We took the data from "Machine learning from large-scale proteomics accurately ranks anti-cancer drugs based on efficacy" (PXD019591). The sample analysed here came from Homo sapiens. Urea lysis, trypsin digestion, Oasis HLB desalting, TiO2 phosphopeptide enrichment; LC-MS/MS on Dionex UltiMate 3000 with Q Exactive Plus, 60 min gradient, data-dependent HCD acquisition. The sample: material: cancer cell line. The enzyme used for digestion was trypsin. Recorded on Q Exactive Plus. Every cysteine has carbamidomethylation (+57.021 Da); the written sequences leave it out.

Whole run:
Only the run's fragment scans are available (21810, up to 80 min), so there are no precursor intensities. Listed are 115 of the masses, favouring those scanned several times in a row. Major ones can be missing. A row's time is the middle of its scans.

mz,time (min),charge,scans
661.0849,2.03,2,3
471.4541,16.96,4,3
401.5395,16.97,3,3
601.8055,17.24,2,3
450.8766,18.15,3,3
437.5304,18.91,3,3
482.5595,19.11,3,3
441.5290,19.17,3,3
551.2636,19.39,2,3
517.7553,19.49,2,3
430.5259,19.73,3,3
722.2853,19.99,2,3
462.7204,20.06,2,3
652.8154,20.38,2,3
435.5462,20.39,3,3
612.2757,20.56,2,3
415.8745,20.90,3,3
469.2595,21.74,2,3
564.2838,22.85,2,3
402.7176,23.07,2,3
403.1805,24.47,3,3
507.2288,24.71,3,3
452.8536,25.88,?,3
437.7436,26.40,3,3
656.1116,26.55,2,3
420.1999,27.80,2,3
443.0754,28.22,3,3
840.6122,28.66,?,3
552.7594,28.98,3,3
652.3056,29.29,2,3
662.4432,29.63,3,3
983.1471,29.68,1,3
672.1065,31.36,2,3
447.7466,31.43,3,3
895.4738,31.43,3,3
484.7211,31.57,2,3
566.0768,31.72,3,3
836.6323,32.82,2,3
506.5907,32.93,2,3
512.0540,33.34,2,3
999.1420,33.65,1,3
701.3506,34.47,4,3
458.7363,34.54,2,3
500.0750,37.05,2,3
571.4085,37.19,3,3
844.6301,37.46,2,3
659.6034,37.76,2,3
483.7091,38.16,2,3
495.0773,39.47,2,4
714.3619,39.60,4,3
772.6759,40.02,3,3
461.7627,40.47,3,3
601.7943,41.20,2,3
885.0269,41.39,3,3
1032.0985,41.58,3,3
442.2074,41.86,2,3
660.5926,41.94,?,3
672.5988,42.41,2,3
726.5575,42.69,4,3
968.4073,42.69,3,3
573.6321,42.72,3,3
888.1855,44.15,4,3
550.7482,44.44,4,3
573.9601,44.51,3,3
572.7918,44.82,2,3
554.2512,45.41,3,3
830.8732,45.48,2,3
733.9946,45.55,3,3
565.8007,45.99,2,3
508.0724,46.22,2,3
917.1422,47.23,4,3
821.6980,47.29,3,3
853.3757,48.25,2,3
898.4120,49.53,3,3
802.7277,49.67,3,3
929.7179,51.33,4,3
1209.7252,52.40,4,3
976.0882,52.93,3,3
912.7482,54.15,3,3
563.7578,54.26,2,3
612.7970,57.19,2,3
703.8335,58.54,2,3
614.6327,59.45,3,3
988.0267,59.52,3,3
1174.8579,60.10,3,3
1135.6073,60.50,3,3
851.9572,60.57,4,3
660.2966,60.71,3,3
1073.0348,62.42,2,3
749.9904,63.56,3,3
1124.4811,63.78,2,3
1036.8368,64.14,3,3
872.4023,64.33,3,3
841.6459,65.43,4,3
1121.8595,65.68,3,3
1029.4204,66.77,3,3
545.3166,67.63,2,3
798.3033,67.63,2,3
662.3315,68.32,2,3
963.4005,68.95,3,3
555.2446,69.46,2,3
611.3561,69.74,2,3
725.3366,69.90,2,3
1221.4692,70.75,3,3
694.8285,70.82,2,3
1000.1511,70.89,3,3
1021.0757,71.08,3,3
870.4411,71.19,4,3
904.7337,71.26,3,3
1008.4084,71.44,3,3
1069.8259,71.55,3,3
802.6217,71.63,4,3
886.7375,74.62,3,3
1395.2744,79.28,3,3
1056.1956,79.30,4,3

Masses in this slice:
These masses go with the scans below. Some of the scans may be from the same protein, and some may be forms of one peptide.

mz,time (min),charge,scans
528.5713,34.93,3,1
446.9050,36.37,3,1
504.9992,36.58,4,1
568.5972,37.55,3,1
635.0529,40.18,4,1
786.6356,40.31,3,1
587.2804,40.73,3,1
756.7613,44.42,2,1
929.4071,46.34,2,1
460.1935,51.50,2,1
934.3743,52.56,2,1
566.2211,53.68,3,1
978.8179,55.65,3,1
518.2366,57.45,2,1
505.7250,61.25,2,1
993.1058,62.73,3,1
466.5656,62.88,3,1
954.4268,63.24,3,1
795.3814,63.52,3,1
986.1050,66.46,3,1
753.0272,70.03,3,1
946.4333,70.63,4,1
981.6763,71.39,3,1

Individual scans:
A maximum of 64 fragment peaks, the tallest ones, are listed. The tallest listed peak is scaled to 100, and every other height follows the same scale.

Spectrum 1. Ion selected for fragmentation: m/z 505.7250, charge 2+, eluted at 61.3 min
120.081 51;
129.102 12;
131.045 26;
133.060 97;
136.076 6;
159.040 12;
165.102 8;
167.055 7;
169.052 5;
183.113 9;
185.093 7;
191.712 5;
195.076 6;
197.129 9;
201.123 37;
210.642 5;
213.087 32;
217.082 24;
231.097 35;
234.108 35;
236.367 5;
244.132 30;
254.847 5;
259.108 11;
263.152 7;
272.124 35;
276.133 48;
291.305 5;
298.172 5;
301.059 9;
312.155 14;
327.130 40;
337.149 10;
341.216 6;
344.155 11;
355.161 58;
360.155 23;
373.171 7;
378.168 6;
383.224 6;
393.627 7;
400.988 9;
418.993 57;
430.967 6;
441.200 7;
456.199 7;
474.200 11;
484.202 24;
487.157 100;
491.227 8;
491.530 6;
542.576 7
Putative peptide: no reliable match

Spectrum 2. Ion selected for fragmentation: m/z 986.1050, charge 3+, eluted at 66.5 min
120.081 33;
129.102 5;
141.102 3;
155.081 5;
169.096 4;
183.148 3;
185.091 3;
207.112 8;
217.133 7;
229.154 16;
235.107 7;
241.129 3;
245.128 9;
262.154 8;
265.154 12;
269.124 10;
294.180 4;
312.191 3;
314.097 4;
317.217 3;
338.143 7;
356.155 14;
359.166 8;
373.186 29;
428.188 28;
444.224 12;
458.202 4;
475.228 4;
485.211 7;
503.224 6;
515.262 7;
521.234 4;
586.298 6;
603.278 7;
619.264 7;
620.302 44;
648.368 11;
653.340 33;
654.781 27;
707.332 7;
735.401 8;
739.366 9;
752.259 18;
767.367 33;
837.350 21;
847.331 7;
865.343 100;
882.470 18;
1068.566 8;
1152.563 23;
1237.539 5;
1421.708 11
Putative peptide: RSDS[+79.9663]PEIPFQAAAGPSDGLDASSPGNSFV (85%) or none of these (15%)
From: TP53-binding protein 1 (TP53BP1, Q12888)
Fragment ions:
120.081 33 "Imm-F";
129.102 5 "?";
141.102 3 "?";
155.081 5 "int GP";
169.096 4 "?";
183.148 3 "?";
185.091 3 "int PS";
207.112 8 "int SF-CO";
217.133 7 "int PF-CO";
229.154 16 "?";
235.107 7 "int SF";
241.129 3 "?";
245.128 9 "int PF";
262.154 8 "?";
265.154 12 "y2";
269.124 10 "int PGN";
294.180 4 "?";
312.191 3 "?";
314.097 4 "?";
317.217 3 "?";
338.143 7 "?";
356.155 14 "int SPGN";
359.166 8 "b3";
373.186 29 "int PFQ";
428.188 28 "b4-H3PO4";
444.224 12 "int PFQA";
458.202 4 "?";
475.228 4 "?";
485.211 7 "?";
503.224 6 "int PGNSF";
515.262 7 "int PFQAA";
521.234 4 "?";
586.298 6 "int PFQAAA";
603.278 7 "y6-NH3";
619.264 7 "b10++";
620.302 44 "y6";
648.368 11 "?";
653.340 33 "?";
654.781 27 "b11++";
707.332 7 "y7";
735.401 8 "?";
739.366 9 "?";
752.259 18 "b6";
767.367 33 "b7-H3PO4";
837.350 21 "a7";
847.331 7 "b7-H2O";
865.343 100 "b7";
882.470 18 "?";
1068.566 8 "?";
1152.563 23 "?";
1237.539 5 "?";
1421.708 11 "?"

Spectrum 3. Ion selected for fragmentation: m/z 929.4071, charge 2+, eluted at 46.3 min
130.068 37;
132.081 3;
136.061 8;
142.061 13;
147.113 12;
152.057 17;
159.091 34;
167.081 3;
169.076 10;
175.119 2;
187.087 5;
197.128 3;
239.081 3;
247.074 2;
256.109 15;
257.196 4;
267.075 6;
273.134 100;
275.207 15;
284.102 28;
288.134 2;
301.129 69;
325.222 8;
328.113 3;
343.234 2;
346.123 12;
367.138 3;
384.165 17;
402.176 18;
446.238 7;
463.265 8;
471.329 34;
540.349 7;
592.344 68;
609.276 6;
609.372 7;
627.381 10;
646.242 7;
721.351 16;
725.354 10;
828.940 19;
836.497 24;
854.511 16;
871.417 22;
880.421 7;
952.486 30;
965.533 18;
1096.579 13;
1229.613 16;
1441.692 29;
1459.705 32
Putative peptide: NWTEDMEGGISS[+79.9663]PVKK (95%)
From: Nuclear factor 1 C-type (NFIC, P08651)
Fragment ions:
130.068 37 "?";
132.081 3 "?";
136.061 8 "?";
142.061 13 "?";
147.113 12 "y1";
152.057 17 "?";
159.091 34 "Imm-W";
167.081 3 "?";
169.076 10 "?";
175.119 2 "?";
187.087 5 "?";
197.128 3 "int PV";
239.081 3 "?";
247.074 2 "int DM";
256.109 15 "?";
257.196 4 "y2-H2O";
267.075 6 "?";
273.134 100 "a2";
275.207 15 "y2";
284.102 28 "b2-NH3";
288.134 2 "int WT";
301.129 69 "b2";
325.222 8 "int PVK";
328.113 3 "int TED-H2O";
343.234 2 "?";
346.123 12 "int TED";
367.138 3 "?";
384.165 17 "b3-H2O";
402.176 18 "b3";
446.238 7 "?";
463.265 8 "?";
471.329 34 "y4";
540.349 7 "y5-H3PO4";
592.344 68 "?";
609.276 6 "?";
609.372 7 "?";
627.381 10 "y6-H3PO4";
646.242 7 "b5";
721.351 16 "?";
725.354 10 "y6";
828.940 19 "?";
836.497 24 "?";
854.511 16 "y9-H3PO4";
871.417 22 "?";
880.421 7 "prec-H3PO4++";
952.486 30 "y9";
965.533 18 "?";
1096.579 13 "?";
1229.613 16 "y12-H3PO4";
1441.692 29 "?";
1459.705 32 "y14-H3PO4"

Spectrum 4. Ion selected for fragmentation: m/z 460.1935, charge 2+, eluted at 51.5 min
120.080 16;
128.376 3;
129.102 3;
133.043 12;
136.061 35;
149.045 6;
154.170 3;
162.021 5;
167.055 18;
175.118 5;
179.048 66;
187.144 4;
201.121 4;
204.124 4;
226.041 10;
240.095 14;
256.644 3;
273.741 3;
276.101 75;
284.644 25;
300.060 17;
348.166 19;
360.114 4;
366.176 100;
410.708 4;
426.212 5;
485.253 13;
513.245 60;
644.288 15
Putative peptide: DIHFMPC (95%)
From: Eukaryotic peptide chain release factor GTP-binding subunit ERF3A (GSPT1, P15170) (or a close relative)
Fragment ions:
120.080 16 "Imm-F";
128.376 3 "?";
129.102 3 "?";
133.043 12 "Imm-C(cam)";
136.061 35 "?";
149.045 6 "?";
154.170 3 "?";
162.021 5 "?";
167.055 18 "?";
175.118 5 "?";
179.048 66 "y1";
187.144 4 "?";
201.121 4 "a2";
204.124 4 "?";
226.041 10 "?";
240.095 14 "?";
256.644 3 "?";
273.741 3 "?";
276.101 75 "y2";
284.644 25 "?";
300.060 17 "?";
348.166 19 "b3-H2O";
360.114 4 "?";
366.176 100 "b3";
410.708 4 "?";
426.212 5 "?";
485.253 13 "a4";
513.245 60 "b4";
644.288 15 "b5"

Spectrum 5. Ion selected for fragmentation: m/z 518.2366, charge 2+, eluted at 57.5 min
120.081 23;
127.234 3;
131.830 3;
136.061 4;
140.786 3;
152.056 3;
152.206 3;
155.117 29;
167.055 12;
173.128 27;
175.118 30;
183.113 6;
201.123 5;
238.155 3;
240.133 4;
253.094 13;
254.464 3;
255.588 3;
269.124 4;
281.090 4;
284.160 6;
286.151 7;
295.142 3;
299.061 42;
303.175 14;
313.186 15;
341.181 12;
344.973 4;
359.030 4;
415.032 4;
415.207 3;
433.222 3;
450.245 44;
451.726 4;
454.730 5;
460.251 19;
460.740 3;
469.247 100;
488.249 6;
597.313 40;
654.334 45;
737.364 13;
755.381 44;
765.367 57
Putative peptide: S[+79.9663]ITGFFQR (99%)
From: DNA polymerase delta subunit 3 (POLD3, Q15054)
Fragment ions:
120.081 23 "Imm-F";
127.234 3 "?";
131.830 3 "?";
136.061 4 "?";
140.786 3 "?";
152.056 3 "?";
152.206 3 "?";
155.117 29 "?";
167.055 12 "?";
173.128 27 "?";
175.118 30 "y1";
183.113 6 "b2-H3PO4";
201.123 5 "?";
238.155 3 "?";
240.133 4 "?";
253.094 13 "a2";
254.464 3 "?";
255.588 3 "?";
269.124 4 "?";
281.090 4 "b2";
284.160 6 "b3-H3PO4";
286.151 7 "y2-NH3";
295.142 3 "int FF";
299.061 42 "?";
303.175 14 "y2";
313.186 15 "?";
341.181 12 "b4-H3PO4";
344.973 4 "?";
359.030 4 "?";
415.032 4 "?";
415.207 3 "?";
433.222 3 "y3-NH3";
450.245 44 "y3";
451.726 4 "?";
454.730 5 "?";
460.251 19 "?";
460.740 3 "?";
469.247 100 "prec-H3PO4++";
488.249 6 "b5-H3PO4";
597.313 40 "y4";
654.334 45 "y5";
737.364 13 "y6-H2O";
755.381 44 "y6";
765.367 57 "?"

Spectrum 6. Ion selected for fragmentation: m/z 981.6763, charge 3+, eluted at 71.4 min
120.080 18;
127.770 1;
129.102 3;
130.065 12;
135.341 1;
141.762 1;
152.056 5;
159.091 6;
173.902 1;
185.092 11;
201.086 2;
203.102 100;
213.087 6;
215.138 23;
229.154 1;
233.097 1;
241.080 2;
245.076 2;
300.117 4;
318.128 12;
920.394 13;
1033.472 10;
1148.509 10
Putative peptide: AKDEEEAFLDWS[+79.9663]DDDDDDDDGFDPS (60%) or none of these (40%)
From: Probable ATP-dependent RNA helicase DDX10 (DDX10, Q13206), if the peptide is right
Fragment ions:
120.080 18 "Imm-F";
127.770 1 "?";
129.102 3 "?";
130.065 12 "?";
135.341 1 "?";
141.762 1 "?";
152.056 5 "?";
159.091 6 "Imm-W";
173.902 1 "?";
185.092 11 "y2-H2O";
201.086 2 "int EA";
203.102 100 "y2";
213.087 6 "int DP";
215.138 23 "?";
229.154 1 "?";
233.097 1 "?";
241.080 2 "?";
245.076 2 "int DE";
300.117 4 "y3-H2O";
318.128 12 "y3";
920.394 13 "b8";
1033.472 10 "b9";
1148.509 10 "b10"

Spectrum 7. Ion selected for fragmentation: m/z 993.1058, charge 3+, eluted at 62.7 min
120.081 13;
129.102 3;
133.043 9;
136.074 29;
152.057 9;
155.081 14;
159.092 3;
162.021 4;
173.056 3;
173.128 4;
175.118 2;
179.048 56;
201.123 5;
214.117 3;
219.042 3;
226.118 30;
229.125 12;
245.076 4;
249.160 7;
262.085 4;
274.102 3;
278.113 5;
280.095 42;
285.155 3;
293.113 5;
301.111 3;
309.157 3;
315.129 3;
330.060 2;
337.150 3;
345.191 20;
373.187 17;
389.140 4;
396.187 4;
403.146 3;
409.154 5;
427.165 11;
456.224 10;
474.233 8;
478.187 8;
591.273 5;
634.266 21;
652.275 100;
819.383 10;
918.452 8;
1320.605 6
Putative peptide: IYEGQVEVTGDEYNVESIDGQPGAFTC (90%)
From: Large ribosomal subunit protein uL18 (RPL5, P46777)
Fragment ions:
120.081 13 "Imm-F";
129.102 3 "?";
133.043 9 "Imm-C(cam)";
136.074 29 "Imm-Y";
152.057 9 "?";
155.081 14 "int PG";
159.092 3 "?";
162.021 4 "?";
173.056 3 "int GD";
173.128 4 "int VT-CO";
175.118 2 "?";
179.048 56 "y1";
201.123 5 "int VT";
214.117 3 "int NV";
219.042 3 "?";
226.118 30 "int QP";
229.125 12 "?";
245.076 4 "int DE";
249.160 7 "a2";
262.085 4 "y2-H2O";
274.102 3 "int TGD";
278.113 5 "int YN";
280.095 42 "y2";
285.155 3 "int GQV";
293.113 5 "int YE";
301.111 3 "int DGQ";
309.157 3 "?";
315.129 3 "int EGQ";
330.060 2 "?";
337.150 3 "?";
345.191 20 "?";
373.187 17 "int PGAF";
389.140 4 "?";
396.187 4 "?";
403.146 3 "int TGDE";
409.154 5 "y3-H2O";
427.165 11 "y3";
456.224 10 "?";
474.233 8 "int PGAFT";
478.187 8 "?";
591.273 5 "b5";
634.266 21 "y6-H2O";
652.275 100 "y6";
819.383 10 "b7";
918.452 8 "b8";
1320.605 6 "b12"

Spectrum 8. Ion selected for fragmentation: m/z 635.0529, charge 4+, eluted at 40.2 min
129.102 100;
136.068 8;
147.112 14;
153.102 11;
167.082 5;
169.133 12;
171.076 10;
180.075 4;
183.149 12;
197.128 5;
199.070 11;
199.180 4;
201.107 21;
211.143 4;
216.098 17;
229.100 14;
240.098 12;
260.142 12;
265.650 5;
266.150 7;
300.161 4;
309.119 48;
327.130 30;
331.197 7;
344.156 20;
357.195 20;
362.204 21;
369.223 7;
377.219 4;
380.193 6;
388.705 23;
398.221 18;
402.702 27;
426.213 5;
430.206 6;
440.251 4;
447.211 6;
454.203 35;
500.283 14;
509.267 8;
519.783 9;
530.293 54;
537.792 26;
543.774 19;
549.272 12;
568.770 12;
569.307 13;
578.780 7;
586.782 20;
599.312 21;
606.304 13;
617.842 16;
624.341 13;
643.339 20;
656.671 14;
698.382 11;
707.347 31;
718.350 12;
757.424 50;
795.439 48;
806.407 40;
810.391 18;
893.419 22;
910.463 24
Putative peptide: QSQQPMKPIS[+79.9663]PVKDPVS[+79.9663]PASQK (99%)
From: TP53-binding protein 1 (TP53BP1, Q12888)
Fragment ions:
129.102 100 "y1-H2O";
136.068 8 "?";
147.112 14 "y1";
153.102 11 "?";
167.082 5 "?";
169.133 12 "int PV-CO";
171.076 10 "?";
180.075 4 "?";
183.149 12 "int PI-CO";
197.128 5 "int PV";
199.070 11 "b2-NH3";
199.180 4 "?";
201.107 21 "int PM-CO";
211.143 4 "int PI";
216.098 17 "b2";
229.100 14 "int PM";
240.098 12 "?";
260.142 12 "int MK";
265.650 5 "y5++";
266.150 7 "?";
300.161 4 "y6-H3PO4++";
309.119 48 "?";
327.130 30 "b3-NH3";
331.197 7 "?";
344.156 20 "b3";
357.195 20 "int PMK";
362.204 21 "y3";
369.223 7 "?";
377.219 4 "?";
380.193 6 "?";
388.705 23 "?";
398.221 18 "y8-H3PO4++";
402.702 27 "?";
426.213 5 "?";
430.206 6 "?";
440.251 4 "int PVKD";
447.211 6 "y8++";
454.203 35 "b4-H2O";
500.283 14 "?";
509.267 8 "?";
519.783 9 "?";
530.293 54 "y5";
537.792 26 "?";
543.774 19 "?";
549.272 12 "?";
568.770 12 "y10++";
569.307 13 "?";
578.780 7 "?";
586.782 20 "?";
599.312 21 "y6-H3PO4";
606.304 13 "?";
617.842 16 "y12-H3PO4++";
624.341 13 "?";
643.339 20 "?";
656.671 14 "?";
698.382 11 "y7-H3PO4";
707.347 31 "?";
718.350 12 "?";
757.424 50 "?";
795.439 48 "y8-H3PO4";
806.407 40 "y15-H3PO4++";
810.391 18 "b7-H2O";
893.419 22 "y8";
910.463 24 "y9-H3PO4"

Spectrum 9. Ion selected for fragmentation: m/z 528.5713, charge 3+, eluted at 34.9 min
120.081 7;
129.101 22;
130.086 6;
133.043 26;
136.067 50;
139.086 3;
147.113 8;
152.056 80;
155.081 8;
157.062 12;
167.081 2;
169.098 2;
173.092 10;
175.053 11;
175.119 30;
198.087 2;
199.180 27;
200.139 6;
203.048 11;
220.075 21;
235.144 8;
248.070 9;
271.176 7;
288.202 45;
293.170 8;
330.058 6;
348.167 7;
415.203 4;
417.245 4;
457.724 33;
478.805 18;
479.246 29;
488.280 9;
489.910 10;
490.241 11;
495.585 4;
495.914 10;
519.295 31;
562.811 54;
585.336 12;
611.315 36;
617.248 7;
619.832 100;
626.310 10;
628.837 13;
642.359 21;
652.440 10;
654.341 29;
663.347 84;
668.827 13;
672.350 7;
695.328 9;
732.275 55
Putative peptide: CSNSGRLS[+79.9663]GPAELR (98%)
From: Melanoma inhibitory activity protein 2 (MIA2, Q96PC5)
Fragment ions:
120.081 7 "?";
129.101 22 "?";
130.086 6 "?";
133.043 26 "a1";
136.067 50 "?";
139.086 3 "?";
147.113 8 "?";
152.056 80 "?";
155.081 8 "int GP";
157.062 12 "?";
167.081 2 "?";
169.098 2 "int PA";
173.092 10 "?";
175.053 11 "?";
175.119 30 "y1";
198.087 2 "?";
199.180 27 "?";
200.139 6 "?";
203.048 11 "?";
220.075 21 "a2";
235.144 8 "?";
248.070 9 "b2";
271.176 7 "y2-NH3";
288.202 45 "y2";
293.170 8 "y5++";
330.058 6 "?";
348.167 7 "?";
415.203 4 "int NSGR";
417.245 4 "y3";
457.724 33 "?";
478.805 18 "?";
479.246 29 "?";
488.280 9 "y4";
489.910 10 "?";
490.241 11 "?";
495.585 4 "?";
495.914 10 "prec-H3PO4+++";
519.295 31 "y10-H3PO4++";
562.811 54 "y11-H3PO4++";
585.336 12 "y5";
611.315 36 "?";
617.248 7 "?";
619.832 100 "y12-H3PO4++";
626.310 10 "?";
628.837 13 "?";
642.359 21 "y6";
652.440 10 "?";
654.341 29 "?";
663.347 84 "y13-H3PO4++";
668.827 13 "y12++";
672.350 7 "?";
695.328 9 "?";
732.275 55 "?"

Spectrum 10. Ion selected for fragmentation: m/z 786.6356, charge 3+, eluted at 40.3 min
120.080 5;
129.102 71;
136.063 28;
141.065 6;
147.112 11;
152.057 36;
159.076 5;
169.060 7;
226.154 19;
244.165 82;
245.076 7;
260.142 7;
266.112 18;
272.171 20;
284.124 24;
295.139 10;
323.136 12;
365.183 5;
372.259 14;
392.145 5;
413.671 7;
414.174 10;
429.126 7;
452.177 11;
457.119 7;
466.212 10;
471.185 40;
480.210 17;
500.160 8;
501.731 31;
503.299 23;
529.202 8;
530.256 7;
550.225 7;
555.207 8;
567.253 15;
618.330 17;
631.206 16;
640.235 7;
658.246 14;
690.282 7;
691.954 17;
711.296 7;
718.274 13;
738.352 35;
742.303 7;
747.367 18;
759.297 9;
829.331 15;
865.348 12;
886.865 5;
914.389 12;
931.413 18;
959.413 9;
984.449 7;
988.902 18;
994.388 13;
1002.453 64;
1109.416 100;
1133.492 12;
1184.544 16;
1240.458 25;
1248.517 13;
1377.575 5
Putative peptide: EGPGEEHFEDMAS[+79.9663]DEDMKPK (99%)
From: AT-rich interactive domain-containing protein 3A (ARID3A, Q99856)
Fragment ions:
120.080 5 "Imm-F";
129.102 71 "y1-H2O";
136.063 28 "?";
141.065 6 "?";
147.112 11 "y1";
152.057 36 "?";
159.076 5 "a2";
169.060 7 "b2-H2O";
226.154 19 "y2-H2O";
244.165 82 "y2";
245.076 7 "int ED";
260.142 7 "int MK";
266.112 18 "b3-H2O";
272.171 20 "?";
284.124 24 "b3";
295.139 10 "?";
323.136 12 "b4-H2O";
365.183 5 "y6-H2O++";
372.259 14 "y3";
392.145 5 "int FED";
413.671 7 "?";
414.174 10 "int EHF";
429.126 7 "?";
452.177 11 "b5-H2O";
457.119 7 "?";
466.212 10 "y8-H3PO4++";
471.185 40 "?";
480.210 17 "?";
500.160 8 "?";
501.731 31 "y9-H3PO4++";
503.299 23 "y4";
529.202 8 "int HFED";
530.256 7 "?";
550.225 7 "int PGEEH";
555.207 8 "b10-H2O++";
567.253 15 "y10-H3PO4++";
618.330 17 "y5";
631.206 16 "?";
640.235 7 "?";
658.246 14 "?";
690.282 7 "?";
691.954 17 "?";
711.296 7 "?";
718.274 13 "b7-H2O";
738.352 35 "?";
742.303 7 "?";
747.367 18 "y6";
759.297 9 "?";
829.331 15 "?";
865.348 12 "b8-H2O";
886.865 5 "?";
914.389 12 "?";
931.413 18 "y8-H3PO4";
959.413 9 "?";
984.449 7 "?";
988.902 18 "y17-H3PO4++";
994.388 13 "b9-H2O";
1002.453 64 "y9-H3PO4";
1109.416 100 "b10-H2O";
1133.492 12 "y10-H3PO4";
1184.544 16 "?";
1240.458 25 "b11-H2O";
1248.517 13 "y11-H3PO4";
1377.575 5 "y12-H3PO4"

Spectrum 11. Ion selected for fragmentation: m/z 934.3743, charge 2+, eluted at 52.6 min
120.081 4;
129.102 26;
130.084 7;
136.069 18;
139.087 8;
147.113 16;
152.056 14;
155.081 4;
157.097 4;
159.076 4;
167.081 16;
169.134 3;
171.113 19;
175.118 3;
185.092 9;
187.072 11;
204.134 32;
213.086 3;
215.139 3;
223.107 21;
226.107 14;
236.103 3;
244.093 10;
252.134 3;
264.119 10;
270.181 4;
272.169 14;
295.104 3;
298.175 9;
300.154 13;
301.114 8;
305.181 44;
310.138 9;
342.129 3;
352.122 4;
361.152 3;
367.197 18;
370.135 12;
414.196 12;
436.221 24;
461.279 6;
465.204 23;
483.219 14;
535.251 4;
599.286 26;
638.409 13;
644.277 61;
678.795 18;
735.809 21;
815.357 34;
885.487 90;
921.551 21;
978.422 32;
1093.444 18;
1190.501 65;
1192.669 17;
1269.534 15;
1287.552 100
Putative peptide: IGENS[+79.9663]PPDYSEYMTGK (99%)
From: Transcriptional repressor protein YY1 (YY1, P25490)
Fragment ions:
120.081 4 "?";
129.102 26 "y1-H2O";
130.084 7 "y1-NH3";
136.069 18 "?";
139.087 8 "?";
147.113 16 "y1";
152.056 14 "?";
155.081 4 "?";
157.097 4 "?";
159.076 4 "int TG";
167.081 16 "?";
169.134 3 "?";
171.113 19 "b2";
175.118 3 "?";
185.092 9 "int PD-CO";
187.072 11 "int GE";
204.134 32 "y2";
213.086 3 "int PD";
215.139 3 "?";
223.107 21 "?";
226.107 14 "?";
236.103 3 "?";
244.093 10 "int EN";
252.134 3 "?";
264.119 10 "?";
270.181 4 "?";
272.169 14 "?";
295.104 3 "?";
298.175 9 "?";
300.154 13 "b3";
301.114 8 "int GEN";
305.181 44 "y3";
310.138 9 "int PPD";
342.129 3 "?";
352.122 4 "?";
361.152 3 "?";
367.197 18 "?";
370.135 12 "?";
414.196 12 "b4";
436.221 24 "y4";
461.279 6 "?";
465.204 23 "?";
483.219 14 "b5-H3PO4";
535.251 4 "?";
599.286 26 "y5";
638.409 13 "?";
644.277 61 "y11++";
678.795 18 "y12-H3PO4++";
735.809 21 "y13-H3PO4++";
815.357 34 "y7";
885.487 90 "?";
921.551 21 "?";
978.422 32 "y8";
1093.444 18 "y9";
1190.501 65 "y10";
1192.669 17 "?";
1269.534 15 "y11-H2O";
1287.552 100 "y11"

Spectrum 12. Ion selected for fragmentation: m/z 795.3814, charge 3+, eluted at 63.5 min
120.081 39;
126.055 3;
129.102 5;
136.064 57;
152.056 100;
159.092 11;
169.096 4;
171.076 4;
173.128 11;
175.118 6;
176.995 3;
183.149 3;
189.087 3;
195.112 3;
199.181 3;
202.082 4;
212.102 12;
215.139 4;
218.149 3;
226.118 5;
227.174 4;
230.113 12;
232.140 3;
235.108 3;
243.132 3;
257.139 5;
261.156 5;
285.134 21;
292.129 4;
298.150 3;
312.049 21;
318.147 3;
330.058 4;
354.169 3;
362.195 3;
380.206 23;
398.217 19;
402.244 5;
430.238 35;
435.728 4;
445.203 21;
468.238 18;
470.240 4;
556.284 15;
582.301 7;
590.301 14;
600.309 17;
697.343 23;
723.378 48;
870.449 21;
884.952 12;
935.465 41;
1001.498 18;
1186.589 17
Putative peptide: HFLPLDFSTQVNSSLTS[+79.9663]PTGR (80%) or HFLPLDFSTQVNSSLT[+79.9663]SPTGR (15%)
From: Retinoic acid receptor RXR-alpha (RXRA, P19793)
Fragment ions (top candidate):
120.081 39 "Imm-F";
126.055 3 "?";
129.102 5 "?";
136.064 57 "?";
152.056 100 "?";
159.092 11 "?";
169.096 4 "?";
171.076 4 "?";
173.128 11 "?";
175.118 6 "y1";
176.995 3 "?";
183.149 3 "?";
189.087 3 "?";
195.112 3 "?";
199.181 3 "?";
202.082 4 "?";
212.102 12 "?";
215.139 4 "?";
218.149 3 "?";
226.118 5 "?";
227.174 4 "?";
230.113 12 "?";
232.140 3 "y2";
235.108 3 "?";
243.132 3 "?";
257.139 5 "a2";
261.156 5 "?";
285.134 21 "b2";
292.129 4 "?";
298.150 3 "?";
312.049 21 "?";
318.147 3 "?";
330.058 4 "?";
354.169 3 "?";
362.195 3 "b6++";
380.206 23 "b3-H2O";
398.217 19 "b3";
402.244 5 "?";
430.238 35 "y4";
435.728 4 "b7++";
445.203 21 "?";
468.238 18 "?";
470.240 4 "b8-H2O++";
556.284 15 "?";
582.301 7 "?";
590.301 14 "?";
600.309 17 "y6-H3PO4";
697.343 23 "?";
723.378 48 "b6";
870.449 21 "b7";
884.952 12 "?";
935.465 41 "?";
1001.498 18 "y10-H3PO4";
1186.589 17 "b10"

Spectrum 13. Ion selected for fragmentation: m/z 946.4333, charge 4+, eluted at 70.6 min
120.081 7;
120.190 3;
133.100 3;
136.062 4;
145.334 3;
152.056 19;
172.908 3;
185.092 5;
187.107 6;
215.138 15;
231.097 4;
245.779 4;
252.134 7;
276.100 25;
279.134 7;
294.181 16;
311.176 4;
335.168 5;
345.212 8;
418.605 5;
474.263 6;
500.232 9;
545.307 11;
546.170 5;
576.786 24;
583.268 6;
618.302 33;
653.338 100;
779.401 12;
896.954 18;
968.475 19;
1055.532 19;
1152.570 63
Putative peptide: ESQLAHIKDEPPPLS[+79.9663]PAPLT[+79.9663]PAT[+79.9663]PSSLDPFFSR (25%) or ES[+79.9663]QLAHIKDEPPPLSPAPLT[+79.9663]PAT[+79.9663]PSSLDPFFSR (10%) or ES[+79.9663]QLAHIKDEPPPLS[+79.9663]PAPLTPAT[+79.9663]PSSLDPFFSR (5%) or none of these (60%)
From: E3 ubiquitin-protein ligase HUWE1 (HUWE1, Q7Z6Z7), if the peptide is right
Fragment ions (top candidate):
120.081 7 "Imm-F";
120.190 3 "?";
133.100 3 "?";
136.062 4 "?";
145.334 3 "?";
152.056 19 "?";
172.908 3 "?";
185.092 5 "int PS";
187.107 6 "?";
215.138 15 "?";
231.097 4 "?";
245.779 4 "?";
252.134 7 "?";
276.100 25 "?";
279.134 7 "?";
294.181 16 "?";
311.176 4 "?";
335.168 5 "?";
345.212 8 "?";
418.605 5 "?";
474.263 6 "?";
500.232 9 "int PSSLD";
545.307 11 "?";
546.170 5 "?";
576.786 24 "y10++";
583.268 6 "?";
618.302 33 "y11-H3PO4++";
653.338 100 "y5";
779.401 12 "b7";
896.954 18 "b17-H3PO4++";
968.475 19 "y8";
1055.532 19 "y9";
1152.570 63 "y10"

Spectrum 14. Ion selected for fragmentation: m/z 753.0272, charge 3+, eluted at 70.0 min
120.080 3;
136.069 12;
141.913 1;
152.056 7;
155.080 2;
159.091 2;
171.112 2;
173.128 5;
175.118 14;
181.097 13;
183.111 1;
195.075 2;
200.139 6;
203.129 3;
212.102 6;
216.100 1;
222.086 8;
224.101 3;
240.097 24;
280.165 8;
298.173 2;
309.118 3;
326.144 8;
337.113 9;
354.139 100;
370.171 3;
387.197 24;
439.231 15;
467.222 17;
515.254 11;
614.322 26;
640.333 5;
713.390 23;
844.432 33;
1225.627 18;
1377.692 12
Putative peptide: [-17.0265]-QQNLPTVTS[+79.9663]PGNLMVVQPDR (85%) or [-17.0265]-QQNLPTVT[+79.9663]SPGNLMVVQPDR (10%) or [-17.0265]-QQNLPT[+79.9663]VTSPGNLMVVQPDR (5%)
From: Phosphoinositide 3-kinase adapter protein 1 (PIK3AP1, Q6ZUJ8)
Fragment ions (top candidate):
120.080 3 "?";
136.069 12 "?";
141.913 1 "?";
152.056 7 "?";
155.080 2 "int PG";
159.091 2 "?";
171.112 2 "?";
173.128 5 "?";
175.118 14 "y1";
181.097 13 "?";
183.111 1 "?";
195.075 2 "?";
200.139 6 "?";
203.129 3 "?";
212.102 6 "a2";
216.100 1 "?";
222.086 8 "b2-H2O";
224.101 3 "?";
240.097 24 "b2";
280.165 8 "int PTV-H2O";
298.173 2 "int PTV";
309.118 3 "?";
326.144 8 "a3";
337.113 9 "b3-NH3";
354.139 100 "b3";
370.171 3 "y3-NH3";
387.197 24 "y3";
439.231 15 "a4";
467.222 17 "b4";
515.254 11 "y4";
614.322 26 "y5";
640.333 5 "?";
713.390 23 "y6";
844.432 33 "y7";
1225.627 18 "y11";
1377.692 12 "?"

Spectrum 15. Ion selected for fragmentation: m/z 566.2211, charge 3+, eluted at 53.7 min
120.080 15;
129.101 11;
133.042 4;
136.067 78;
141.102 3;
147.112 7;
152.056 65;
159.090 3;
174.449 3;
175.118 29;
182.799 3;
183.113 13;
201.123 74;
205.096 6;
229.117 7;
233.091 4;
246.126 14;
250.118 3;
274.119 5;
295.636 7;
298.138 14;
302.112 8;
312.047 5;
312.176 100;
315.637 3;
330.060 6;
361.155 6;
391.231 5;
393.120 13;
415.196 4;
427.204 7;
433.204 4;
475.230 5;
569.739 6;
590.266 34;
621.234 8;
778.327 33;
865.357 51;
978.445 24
Putative peptide: DLS[+79.9663]YCLSGMYDHR (98%)
From: Heterogeneous nuclear ribonucleoprotein F (HNRNPF, P52597)
Fragment ions:
120.080 15 "?";
129.101 11 "?";
133.042 4 "Imm-C(cam)";
136.067 78 "?";
141.102 3 "?";
147.112 7 "?";
152.056 65 "?";
159.090 3 "?";
174.449 3 "?";
175.118 29 "y1";
182.799 3 "?";
183.113 13 "?";
201.123 74 "a2";
205.096 6 "?";
229.117 7 "b2";
233.091 4 "?";
246.126 14 "int CL-CO";
250.118 3 "?";
274.119 5 "int CL";
295.636 7 "y4++";
298.138 14 "b3-H3PO4";
302.112 8 "?";
312.047 5 "?";
312.176 100 "y2";
315.637 3 "?";
330.060 6 "?";
361.155 6 "y5++";
391.231 5 "?";
393.120 13 "?";
415.196 4 "?";
427.204 7 "y3";
433.204 4 "?";
475.230 5 "?";
569.739 6 "y9++";
590.266 34 "y4";
621.234 8 "b5-H3PO4";
778.327 33 "y6";
865.357 51 "y7";
978.445 24 "y8"

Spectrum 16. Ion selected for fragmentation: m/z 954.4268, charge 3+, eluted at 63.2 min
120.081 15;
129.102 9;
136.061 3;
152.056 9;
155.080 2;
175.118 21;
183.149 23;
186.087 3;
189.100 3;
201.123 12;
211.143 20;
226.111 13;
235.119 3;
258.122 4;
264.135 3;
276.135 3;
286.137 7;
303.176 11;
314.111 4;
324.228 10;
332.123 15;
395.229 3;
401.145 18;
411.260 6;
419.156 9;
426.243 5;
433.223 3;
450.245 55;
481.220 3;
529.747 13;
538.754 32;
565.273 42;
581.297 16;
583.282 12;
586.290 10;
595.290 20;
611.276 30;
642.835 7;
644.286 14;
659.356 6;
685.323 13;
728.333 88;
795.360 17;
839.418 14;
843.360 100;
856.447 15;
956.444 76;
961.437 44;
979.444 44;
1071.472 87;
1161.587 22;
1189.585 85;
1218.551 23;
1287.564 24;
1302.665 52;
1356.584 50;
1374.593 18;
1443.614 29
Putative peptide: GSVTEHPSPSPLLSSS[+79.9663]FDLDYDFQR (80%) or GSVTEHPSPSPLLSS[+79.9663]SFDLDYDFQR (15%)
From: Heterogeneous nuclear ribonucleoproteins C1/C2 (HNRNPC, P07910)
Fragment ions (top candidate):
120.081 15 "Imm-F";
129.102 9 "?";
136.061 3 "?";
152.056 9 "?";
155.080 2 "?";
175.118 21 "y1";
183.149 23 "int PL-CO";
186.087 3 "?";
189.100 3 "?";
201.123 12 "int VT";
211.143 20 "int PL";
226.111 13 "?";
235.119 3 "int HP";
258.122 4 "?";
264.135 3 "?";
276.135 3 "int FQ";
286.137 7 "?";
303.176 11 "y2";
314.111 4 "?";
324.228 10 "int PLL";
332.123 15 "?";
395.229 3 "int PSPL";
401.145 18 "?";
411.260 6 "int SPLL";
419.156 9 "?";
426.243 5 "?";
433.223 3 "?";
450.245 55 "y3";
481.220 3 "b10-H2O++";
529.747 13 "b11-H2O++";
538.754 32 "b11++";
565.273 42 "y4";
581.297 16 "?";
583.282 12 "a6";
586.290 10 "b12-H2O++";
595.290 20 "b12++";
611.276 30 "b6";
642.835 7 "b13-H2O++";
644.286 14 "y10-H3PO4++";
659.356 6 "?";
685.323 13 "?";
728.333 88 "y5";
795.360 17 "b8";
839.418 14 "?";
843.360 100 "y6";
856.447 15 "?";
956.444 76 "y7";
961.437 44 "b10-H2O";
979.444 44 "b10";
1071.472 87 "y8";
1161.587 22 "a12";
1189.585 85 "b12";
1218.551 23 "?";
1287.564 24 "y10-H3PO4";
1302.665 52 "b13";
1356.584 50 "?";
1374.593 18 "y11-H3PO4";
1443.614 29 "?"

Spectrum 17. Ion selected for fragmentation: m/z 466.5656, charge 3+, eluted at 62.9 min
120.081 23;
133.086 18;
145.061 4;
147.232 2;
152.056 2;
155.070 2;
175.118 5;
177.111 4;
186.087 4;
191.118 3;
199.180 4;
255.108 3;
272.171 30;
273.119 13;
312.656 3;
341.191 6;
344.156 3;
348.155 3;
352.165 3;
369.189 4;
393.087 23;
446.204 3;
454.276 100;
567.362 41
Putative peptide: SGQAFELILS[+79.9663]PR (99%)
From: Stathmin (STMN1, P16949)
Fragment ions:
120.081 23 "Imm-F";
133.086 18 "?";
145.061 4 "b2";
147.232 2 "?";
152.056 2 "?";
155.070 2 "?";
175.118 5 "y1";
177.111 4 "?";
186.087 4 "int GQ";
191.118 3 "?";
199.180 4 "?";
255.108 3 "b3-H2O";
272.171 30 "y2";
273.119 13 "b3";
312.656 3 "?";
341.191 6 "y3-H3PO4";
344.156 3 "b4";
348.155 3 "int AFE";
352.165 3 "?";
369.189 4 "?";
393.087 23 "?";
446.204 3 "?";
454.276 100 "y4-H3PO4";
567.362 41 "y5-H3PO4"

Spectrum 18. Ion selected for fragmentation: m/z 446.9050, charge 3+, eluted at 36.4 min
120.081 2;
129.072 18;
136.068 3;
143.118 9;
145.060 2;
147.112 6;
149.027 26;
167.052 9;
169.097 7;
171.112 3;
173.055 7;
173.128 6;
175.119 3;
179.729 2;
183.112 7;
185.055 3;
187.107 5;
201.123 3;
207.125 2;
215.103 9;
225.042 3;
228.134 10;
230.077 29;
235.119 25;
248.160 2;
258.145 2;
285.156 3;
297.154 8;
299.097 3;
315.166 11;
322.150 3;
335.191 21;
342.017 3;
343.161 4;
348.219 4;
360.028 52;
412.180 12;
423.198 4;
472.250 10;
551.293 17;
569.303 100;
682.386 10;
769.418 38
Putative peptide: GAVDGGLSIPHSTK (99%)
From: Large ribosomal subunit protein uL18 (RPL5, P46777)
Fragment ions:
120.081 2 "?";
129.072 18 "?";
136.068 3 "?";
143.118 9 "int AV-CO";
145.060 2 "int DG-CO";
147.112 6 "y1";
149.027 26 "?";
167.052 9 "?";
169.097 7 "?";
171.112 3 "int AV";
173.055 7 "int DG";
173.128 6 "int LS-CO";
175.119 3 "?";
179.729 2 "?";
183.112 7 "int LS-H2O";
185.055 3 "?";
187.107 5 "int VD-CO";
201.123 3 "int LS";
207.125 2 "int PH-CO";
215.103 9 "int VD";
225.042 3 "?";
228.134 10 "b3";
230.077 29 "int DGG";
235.119 25 "int PH";
248.160 2 "y2";
258.145 2 "int GLS";
285.156 3 "y5++";
297.154 8 "?";
299.097 3 "?";
315.166 11 "a4";
322.150 3 "int PHS";
335.191 21 "y3";
342.017 3 "?";
343.161 4 "b4";
348.219 4 "?";
360.028 52 "?";
412.180 12 "?";
423.198 4 "int PHST";
472.250 10 "y4";
551.293 17 "y5-H2O";
569.303 100 "y5";
682.386 10 "y6";
769.418 38 "y7"

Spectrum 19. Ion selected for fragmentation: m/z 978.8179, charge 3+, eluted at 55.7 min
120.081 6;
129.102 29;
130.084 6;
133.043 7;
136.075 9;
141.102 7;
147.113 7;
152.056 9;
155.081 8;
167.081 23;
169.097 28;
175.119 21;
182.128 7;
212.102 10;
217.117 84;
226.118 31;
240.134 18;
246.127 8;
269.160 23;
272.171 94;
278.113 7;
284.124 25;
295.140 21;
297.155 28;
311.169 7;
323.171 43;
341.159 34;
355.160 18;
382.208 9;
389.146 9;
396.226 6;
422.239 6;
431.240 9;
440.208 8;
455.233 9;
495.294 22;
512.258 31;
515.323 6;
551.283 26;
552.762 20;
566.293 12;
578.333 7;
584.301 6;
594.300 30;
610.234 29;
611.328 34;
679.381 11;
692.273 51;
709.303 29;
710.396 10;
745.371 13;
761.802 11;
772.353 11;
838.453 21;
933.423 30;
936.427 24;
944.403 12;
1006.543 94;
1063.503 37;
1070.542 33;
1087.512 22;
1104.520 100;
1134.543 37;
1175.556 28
Putative peptide: AALPAATTPGPGLETAGPADAPAGAVVGGGS[+79.9663]PR (90%)
From: D site-binding protein (DBP, Q10586)
Fragment ions:
120.081 6 "?";
129.102 29 "?";
130.084 6 "?";
133.043 7 "?";
136.075 9 "?";
141.102 7 "int PA-CO";
147.113 7 "?";
152.056 9 "?";
155.081 8 "int PG";
167.081 23 "?";
169.097 28 "int PA";
175.119 21 "y1";
182.128 7 "?";
212.102 10 "int GPG";
217.117 84 "?";
226.118 31 "int AGP";
240.134 18 "int PAA";
246.127 8 "?";
269.160 23 "?";
272.171 94 "y2";
278.113 7 "?";
284.124 25 "int PAD";
295.140 21 "?";
297.155 28 "int AGPA";
311.169 7 "?";
323.171 43 "?";
341.159 34 "?";
355.160 18 "int PADA";
382.208 9 "?";
389.146 9 "?";
396.226 6 "int PAGAV";
422.239 6 "int PGPGL";
431.240 9 "?";
440.208 8 "y9++";
455.233 9 "y5-H3PO4";
495.294 22 "b6";
512.258 31 "y6-H3PO4";
515.323 6 "?";
551.283 26 "int PGPGLE";
552.762 20 "y12++";
566.293 12 "?";
578.333 7 "b7-H2O";
584.301 6 "?";
594.300 30 "?";
610.234 29 "y6";
611.328 34 "y7-H3PO4";
679.381 11 "b8-H2O";
692.273 51 "y7-NH3";
709.303 29 "y7";
710.396 10 "y8-H3PO4";
745.371 13 "?";
761.802 11 "?";
772.353 11 "?";
838.453 21 "y10-H3PO4";
933.423 30 "?";
936.427 24 "y10";
944.403 12 "?";
1006.543 94 "y12-H3PO4";
1063.503 37 "?";
1070.542 33 "y25-H3PO4++";
1087.512 22 "?";
1104.520 100 "y12";
1134.543 37 "?";
1175.556 28 "y13"

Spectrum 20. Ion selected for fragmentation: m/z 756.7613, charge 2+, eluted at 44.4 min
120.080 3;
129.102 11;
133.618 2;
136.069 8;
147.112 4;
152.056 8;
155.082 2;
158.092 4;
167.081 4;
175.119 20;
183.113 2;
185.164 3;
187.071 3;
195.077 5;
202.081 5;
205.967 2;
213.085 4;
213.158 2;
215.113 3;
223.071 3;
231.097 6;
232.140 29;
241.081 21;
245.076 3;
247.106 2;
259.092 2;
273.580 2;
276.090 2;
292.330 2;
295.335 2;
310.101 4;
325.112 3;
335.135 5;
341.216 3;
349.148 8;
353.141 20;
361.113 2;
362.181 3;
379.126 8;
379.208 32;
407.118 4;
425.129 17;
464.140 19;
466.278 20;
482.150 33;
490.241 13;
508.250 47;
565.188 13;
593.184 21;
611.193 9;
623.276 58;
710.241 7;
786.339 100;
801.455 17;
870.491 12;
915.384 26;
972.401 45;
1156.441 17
Putative peptide: EES[+79.9663]DGEYDEFGR (99%)
From: Zinc finger Ran-binding domain-containing protein 2 (ZRANB2, O95218)
Fragment ions:
120.080 3 "Imm-F";
129.102 11 "?";
133.618 2 "?";
136.069 8 "?";
147.112 4 "?";
152.056 8 "?";
155.082 2 "?";
158.092 4 "y1-NH3";
167.081 4 "?";
175.119 20 "y1";
183.113 2 "?";
185.164 3 "?";
187.071 3 "int GE";
195.077 5 "?";
202.081 5 "?";
205.967 2 "?";
213.085 4 "?";
213.158 2 "?";
215.113 3 "y2-NH3";
223.071 3 "?";
231.097 6 "a2";
232.140 29 "y2";
241.081 21 "b2-H2O";
245.076 3 "int DE";
247.106 2 "?";
259.092 2 "b2";
273.580 2 "?";
276.090 2 "?";
292.330 2 "?";
295.335 2 "?";
310.101 4 "?";
325.112 3 "?";
335.135 5 "?";
341.216 3 "?";
349.148 8 "?";
353.141 20 "?";
361.113 2 "?";
362.181 3 "y3-NH3";
379.126 8 "?";
379.208 32 "y3";
407.118 4 "?";
425.129 17 "?";
464.140 19 "?";
466.278 20 "?";
482.150 33 "?";
490.241 13 "y4-H2O";
508.250 47 "y4";
565.188 13 "?";
593.184 21 "?";
611.193 9 "?";
623.276 58 "y5";
710.241 7 "?";
786.339 100 "y6";
801.455 17 "?";
870.491 12 "?";
915.384 26 "y7";
972.401 45 "y8";
1156.441 17 "y10-H3PO4"

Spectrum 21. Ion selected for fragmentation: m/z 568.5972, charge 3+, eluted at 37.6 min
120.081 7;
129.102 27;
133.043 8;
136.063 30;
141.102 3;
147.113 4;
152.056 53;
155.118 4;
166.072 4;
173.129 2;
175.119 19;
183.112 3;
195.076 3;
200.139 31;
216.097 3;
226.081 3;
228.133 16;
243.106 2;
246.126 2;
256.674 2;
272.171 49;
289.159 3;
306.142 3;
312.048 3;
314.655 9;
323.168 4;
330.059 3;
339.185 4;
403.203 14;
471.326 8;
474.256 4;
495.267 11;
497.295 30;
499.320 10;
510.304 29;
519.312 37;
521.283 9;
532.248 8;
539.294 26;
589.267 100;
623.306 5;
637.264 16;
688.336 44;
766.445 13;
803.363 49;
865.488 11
Putative peptide: NLGTNQCLDVGENNR (99%)
From: Polypeptide N-acetylgalactosaminyltransferase 6 (GALNT6, Q8NCL4)
Fragment ions:
120.081 7 "?";
129.102 27 "?";
133.043 8 "Imm-C(cam)";
136.063 30 "?";
141.102 3 "?";
147.113 4 "?";
152.056 53 "?";
155.118 4 "?";
166.072 4 "?";
173.129 2 "?";
175.119 19 "y1";
183.112 3 "?";
195.076 3 "?";
200.139 31 "a2";
216.097 3 "?";
226.081 3 "?";
228.133 16 "b2";
243.106 2 "?";
246.126 2 "?";
256.674 2 "?";
272.171 49 "?";
289.159 3 "y2";
306.142 3 "?";
312.048 3 "?";
314.655 9 "?";
323.168 4 "?";
330.059 3 "?";
339.185 4 "?";
403.203 14 "y3";
471.326 8 "?";
474.256 4 "?";
495.267 11 "?";
497.295 30 "?";
499.320 10 "?";
510.304 29 "?";
519.312 37 "?";
521.283 9 "?";
532.248 8 "y4";
539.294 26 "?";
589.267 100 "y5";
623.306 5 "?";
637.264 16 "?";
688.336 44 "y6";
766.445 13 "?";
803.363 49 "y7";
865.488 11 "?"

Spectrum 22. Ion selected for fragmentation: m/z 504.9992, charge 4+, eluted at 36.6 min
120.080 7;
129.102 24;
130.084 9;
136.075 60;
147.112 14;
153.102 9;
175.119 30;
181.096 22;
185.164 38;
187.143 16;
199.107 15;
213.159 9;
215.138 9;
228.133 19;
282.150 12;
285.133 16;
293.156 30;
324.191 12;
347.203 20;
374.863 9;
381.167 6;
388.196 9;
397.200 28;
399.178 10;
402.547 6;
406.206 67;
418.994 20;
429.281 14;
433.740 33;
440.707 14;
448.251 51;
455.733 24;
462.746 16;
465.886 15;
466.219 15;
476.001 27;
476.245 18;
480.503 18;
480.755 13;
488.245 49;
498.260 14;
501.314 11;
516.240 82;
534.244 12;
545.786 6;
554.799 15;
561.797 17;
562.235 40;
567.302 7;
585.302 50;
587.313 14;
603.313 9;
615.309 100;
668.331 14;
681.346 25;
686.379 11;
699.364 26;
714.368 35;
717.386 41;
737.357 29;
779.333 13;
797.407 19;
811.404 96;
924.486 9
Putative peptide: TREEVVT[+79.9663]PTLPEHTATR (98%)
From: Isoform 3 of NTF2-related export protein 2 (NXT2, Q9NPJ8-3)
Fragment ions:
120.080 7 "?";
129.102 24 "?";
130.084 9 "?";
136.075 60 "?";
147.112 14 "?";
153.102 9 "?";
175.119 30 "y1";
181.096 22 "int PT-H2O";
185.164 38 "?";
187.143 16 "int TL-CO";
199.107 15 "int PT";
213.159 9 "?";
215.138 9 "int TL";
228.133 19 "?";
282.150 12 "?";
285.133 16 "?";
293.156 30 "y5++";
324.191 12 "?";
347.203 20 "y3";
374.863 9 "y10+++";
381.167 6 "?";
388.196 9 "?";
397.200 28 "y7-H2O++";
399.178 10 "?";
402.547 6 "?";
406.206 67 "y7++";
418.994 20 "?";
429.281 14 "?";
433.740 33 "?";
440.707 14 "?";
448.251 51 "y4";
455.733 24 "?";
462.746 16 "y8++";
465.886 15 "?";
466.219 15 "?";
476.001 27 "?";
476.245 18 "?";
480.503 18 "prec-H3PO4++++";
480.755 13 "prec-H3PO4++++ isotope";
488.245 49 "a4";
498.260 14 "b9-H3PO4++";
501.314 11 "?";
516.240 82 "b4";
534.244 12 "?";
545.786 6 "?";
554.799 15 "b10-H3PO4++";
561.797 17 "y10++";
562.235 40 "?";
567.302 7 "y5-H2O";
585.302 50 "y5";
587.313 14 "a5";
603.313 9 "y11-H3PO4++";
615.309 100 "b5";
668.331 14 "?";
681.346 25 "?";
686.379 11 "a6";
699.364 26 "?";
714.368 35 "b6";
717.386 41 "?";
737.357 29 "?";
779.333 13 "?";
797.407 19 "b7-H3PO4";
811.404 96 "y7";
924.486 9 "y8"

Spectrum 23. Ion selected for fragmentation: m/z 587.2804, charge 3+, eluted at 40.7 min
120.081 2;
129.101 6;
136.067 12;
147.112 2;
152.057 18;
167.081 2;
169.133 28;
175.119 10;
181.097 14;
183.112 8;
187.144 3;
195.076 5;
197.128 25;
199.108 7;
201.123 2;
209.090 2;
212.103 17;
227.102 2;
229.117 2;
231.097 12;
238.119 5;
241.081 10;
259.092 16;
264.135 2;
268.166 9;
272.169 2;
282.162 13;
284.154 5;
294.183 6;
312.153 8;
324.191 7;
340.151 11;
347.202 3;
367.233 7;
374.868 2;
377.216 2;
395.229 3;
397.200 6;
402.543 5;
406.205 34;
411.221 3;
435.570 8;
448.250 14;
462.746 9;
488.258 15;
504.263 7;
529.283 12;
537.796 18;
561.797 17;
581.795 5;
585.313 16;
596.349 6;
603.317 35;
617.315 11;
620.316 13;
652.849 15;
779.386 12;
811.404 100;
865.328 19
Relative to scan 22, the neutral mass is about 257.15 Da lighter. Recurring here: that scan's y1, y3, y4, y5, y7, y7++, y8++ and y10++. Shifted by that mass: scan 22's b4 to 259.09 (b2 here).
Putative peptide: EEVVT[+79.9663]PTLPEHTATR (98%)
From: Isoform 3 of NTF2-related export protein 2 (NXT2, Q9NPJ8-3)
Fragment ions:
120.081 2 "?";
129.101 6 "?";
136.067 12 "?";
147.112 2 "?";
152.057 18 "?";
167.081 2 "?";
169.133 28 "?";
175.119 10 "y1";
181.097 14 "int PT-H2O";
183.112 8 "?";
187.144 3 "?";
195.076 5 "?";
197.128 25 "?";
199.108 7 "int PT";
201.123 2 "int EV-CO";
209.090 2 "int PE-H2O";
212.103 17 "?";
227.102 2 "int PE";
229.117 2 "int EV";
231.097 12 "a2";
238.119 5 "?";
241.081 10 "b2-H2O";
259.092 16 "b2";
264.135 2 "?";
268.166 9 "?";
272.169 2 "?";
282.162 13 "?";
284.154 5 "y5-H2O++";
294.183 6 "?";
312.153 8 "?";
324.191 7 "?";
340.151 11 "b3-H2O";
347.202 3 "y3";
367.233 7 "?";
374.868 2 "?";
377.216 2 "?";
395.229 3 "?";
397.200 6 "y7-H2O++";
402.543 5 "?";
406.205 34 "y7++";
411.221 3 "?";
435.570 8 "?";
448.250 14 "y4";
462.746 9 "y8++";
488.258 15 "?";
504.263 7 "y9-H2O++";
529.283 12 "?";
537.796 18 "?";
561.797 17 "y10++";
581.795 5 "?";
585.313 16 "y5";
596.349 6 "?";
603.317 35 "y11-H3PO4++";
617.315 11 "?";
620.316 13 "?";
652.849 15 "y12-H3PO4++";
779.386 12 "?";
811.404 100 "y7";
865.328 19 "?"

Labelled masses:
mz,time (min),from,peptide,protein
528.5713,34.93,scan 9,CSNSGRLS[+79.9663]GPAELR,MIA2
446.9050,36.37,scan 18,GAVDGGLSIPHSTK,RPL5
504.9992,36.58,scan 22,TREEVVT[+79.9663]PTLPEHTATR,NXT2
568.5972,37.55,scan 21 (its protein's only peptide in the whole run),NLGTNQCLDVGENNR,GALNT6 (rests on one peptide)
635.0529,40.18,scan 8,QSQQPMKPIS[+79.9663]PVKDPVS[+79.9663]PASQK,TP53BP1
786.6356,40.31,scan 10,EGPGEEHFEDMAS[+79.9663]DEDMKPK,ARID3A
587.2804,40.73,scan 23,EEVVT[+79.9663]PTLPEHTATR,NXT2
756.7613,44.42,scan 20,EES[+79.9663]DGEYDEFGR,ZRANB2
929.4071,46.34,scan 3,NWTEDMEGGISS[+79.9663]PVKK,NFIC
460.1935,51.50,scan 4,DIHFMPC,GSPT1 (or a close relative)
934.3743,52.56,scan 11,IGENS[+79.9663]PPDYSEYMTGK,YY1
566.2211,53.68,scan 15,DLS[+79.9663]YCLSGMYDHR,HNRNPF
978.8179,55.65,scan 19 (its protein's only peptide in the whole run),AALPAATTPGPGLETAGPADAPAGAVVGGGS[+79.9663]PR,DBP (rests on one peptide)
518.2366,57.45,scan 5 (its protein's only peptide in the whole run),S[+79.9663]ITGFFQR,POLD3 (rests on one peptide)
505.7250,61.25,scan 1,unlabelled,-
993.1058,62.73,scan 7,IYEGQVEVTGDEYNVESIDGQPGAFTC,RPL5
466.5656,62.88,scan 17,SGQAFELILS[+79.9663]PR,STMN1
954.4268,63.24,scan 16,GSVTEHPSPSPLLSSS[+79.9663]FDLDYDFQR (site uncertain),HNRNPC
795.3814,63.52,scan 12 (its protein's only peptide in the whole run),HFLPLDFSTQVNSSLTS[+79.9663]PTGR (site uncertain),RXRA (rests on one peptide)
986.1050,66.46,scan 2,RSDS[+79.9663]PEIPFQAAAGPSDGLDASSPGNSFV,TP53BP1
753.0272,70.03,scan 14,[-17.0265]-QQNLPTVTS[+79.9663]PGNLMVVQPDR (site uncertain),PIK3AP1
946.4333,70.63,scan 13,ESQLAHIKDEPPPLS[+79.9663]PAPLT[+79.9663]PAT[+79.9663]PSSLDPFFSR (only a guess),"HUWE1, if the peptide is right"
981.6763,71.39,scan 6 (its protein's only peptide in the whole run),AKDEEEAFLDWS[+79.9663]DDDDDDDDGFDPS (uncertain),"DDX10, if the peptide is right (rests on one peptide)"

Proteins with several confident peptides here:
- Scans 2 and 8: 2 peptides of TP53-binding protein 1 (TP53BP1, Q12888). These scans cover residues 1085-1106 and 1459-1487 of its 1972 residues.
- Scans 7 and 18: 2 peptides of Large ribosomal subunit protein uL18 (RPL5, P46777). These scans cover residues 118-144 and 165-178 of its 297 residues.
- Scans 22 and 23: 2 peptides of Isoform 3 of NTF2-related export protein 2 (NXT2, Q9NPJ8-3). These scans cover residues 37-53 of its 197 residues.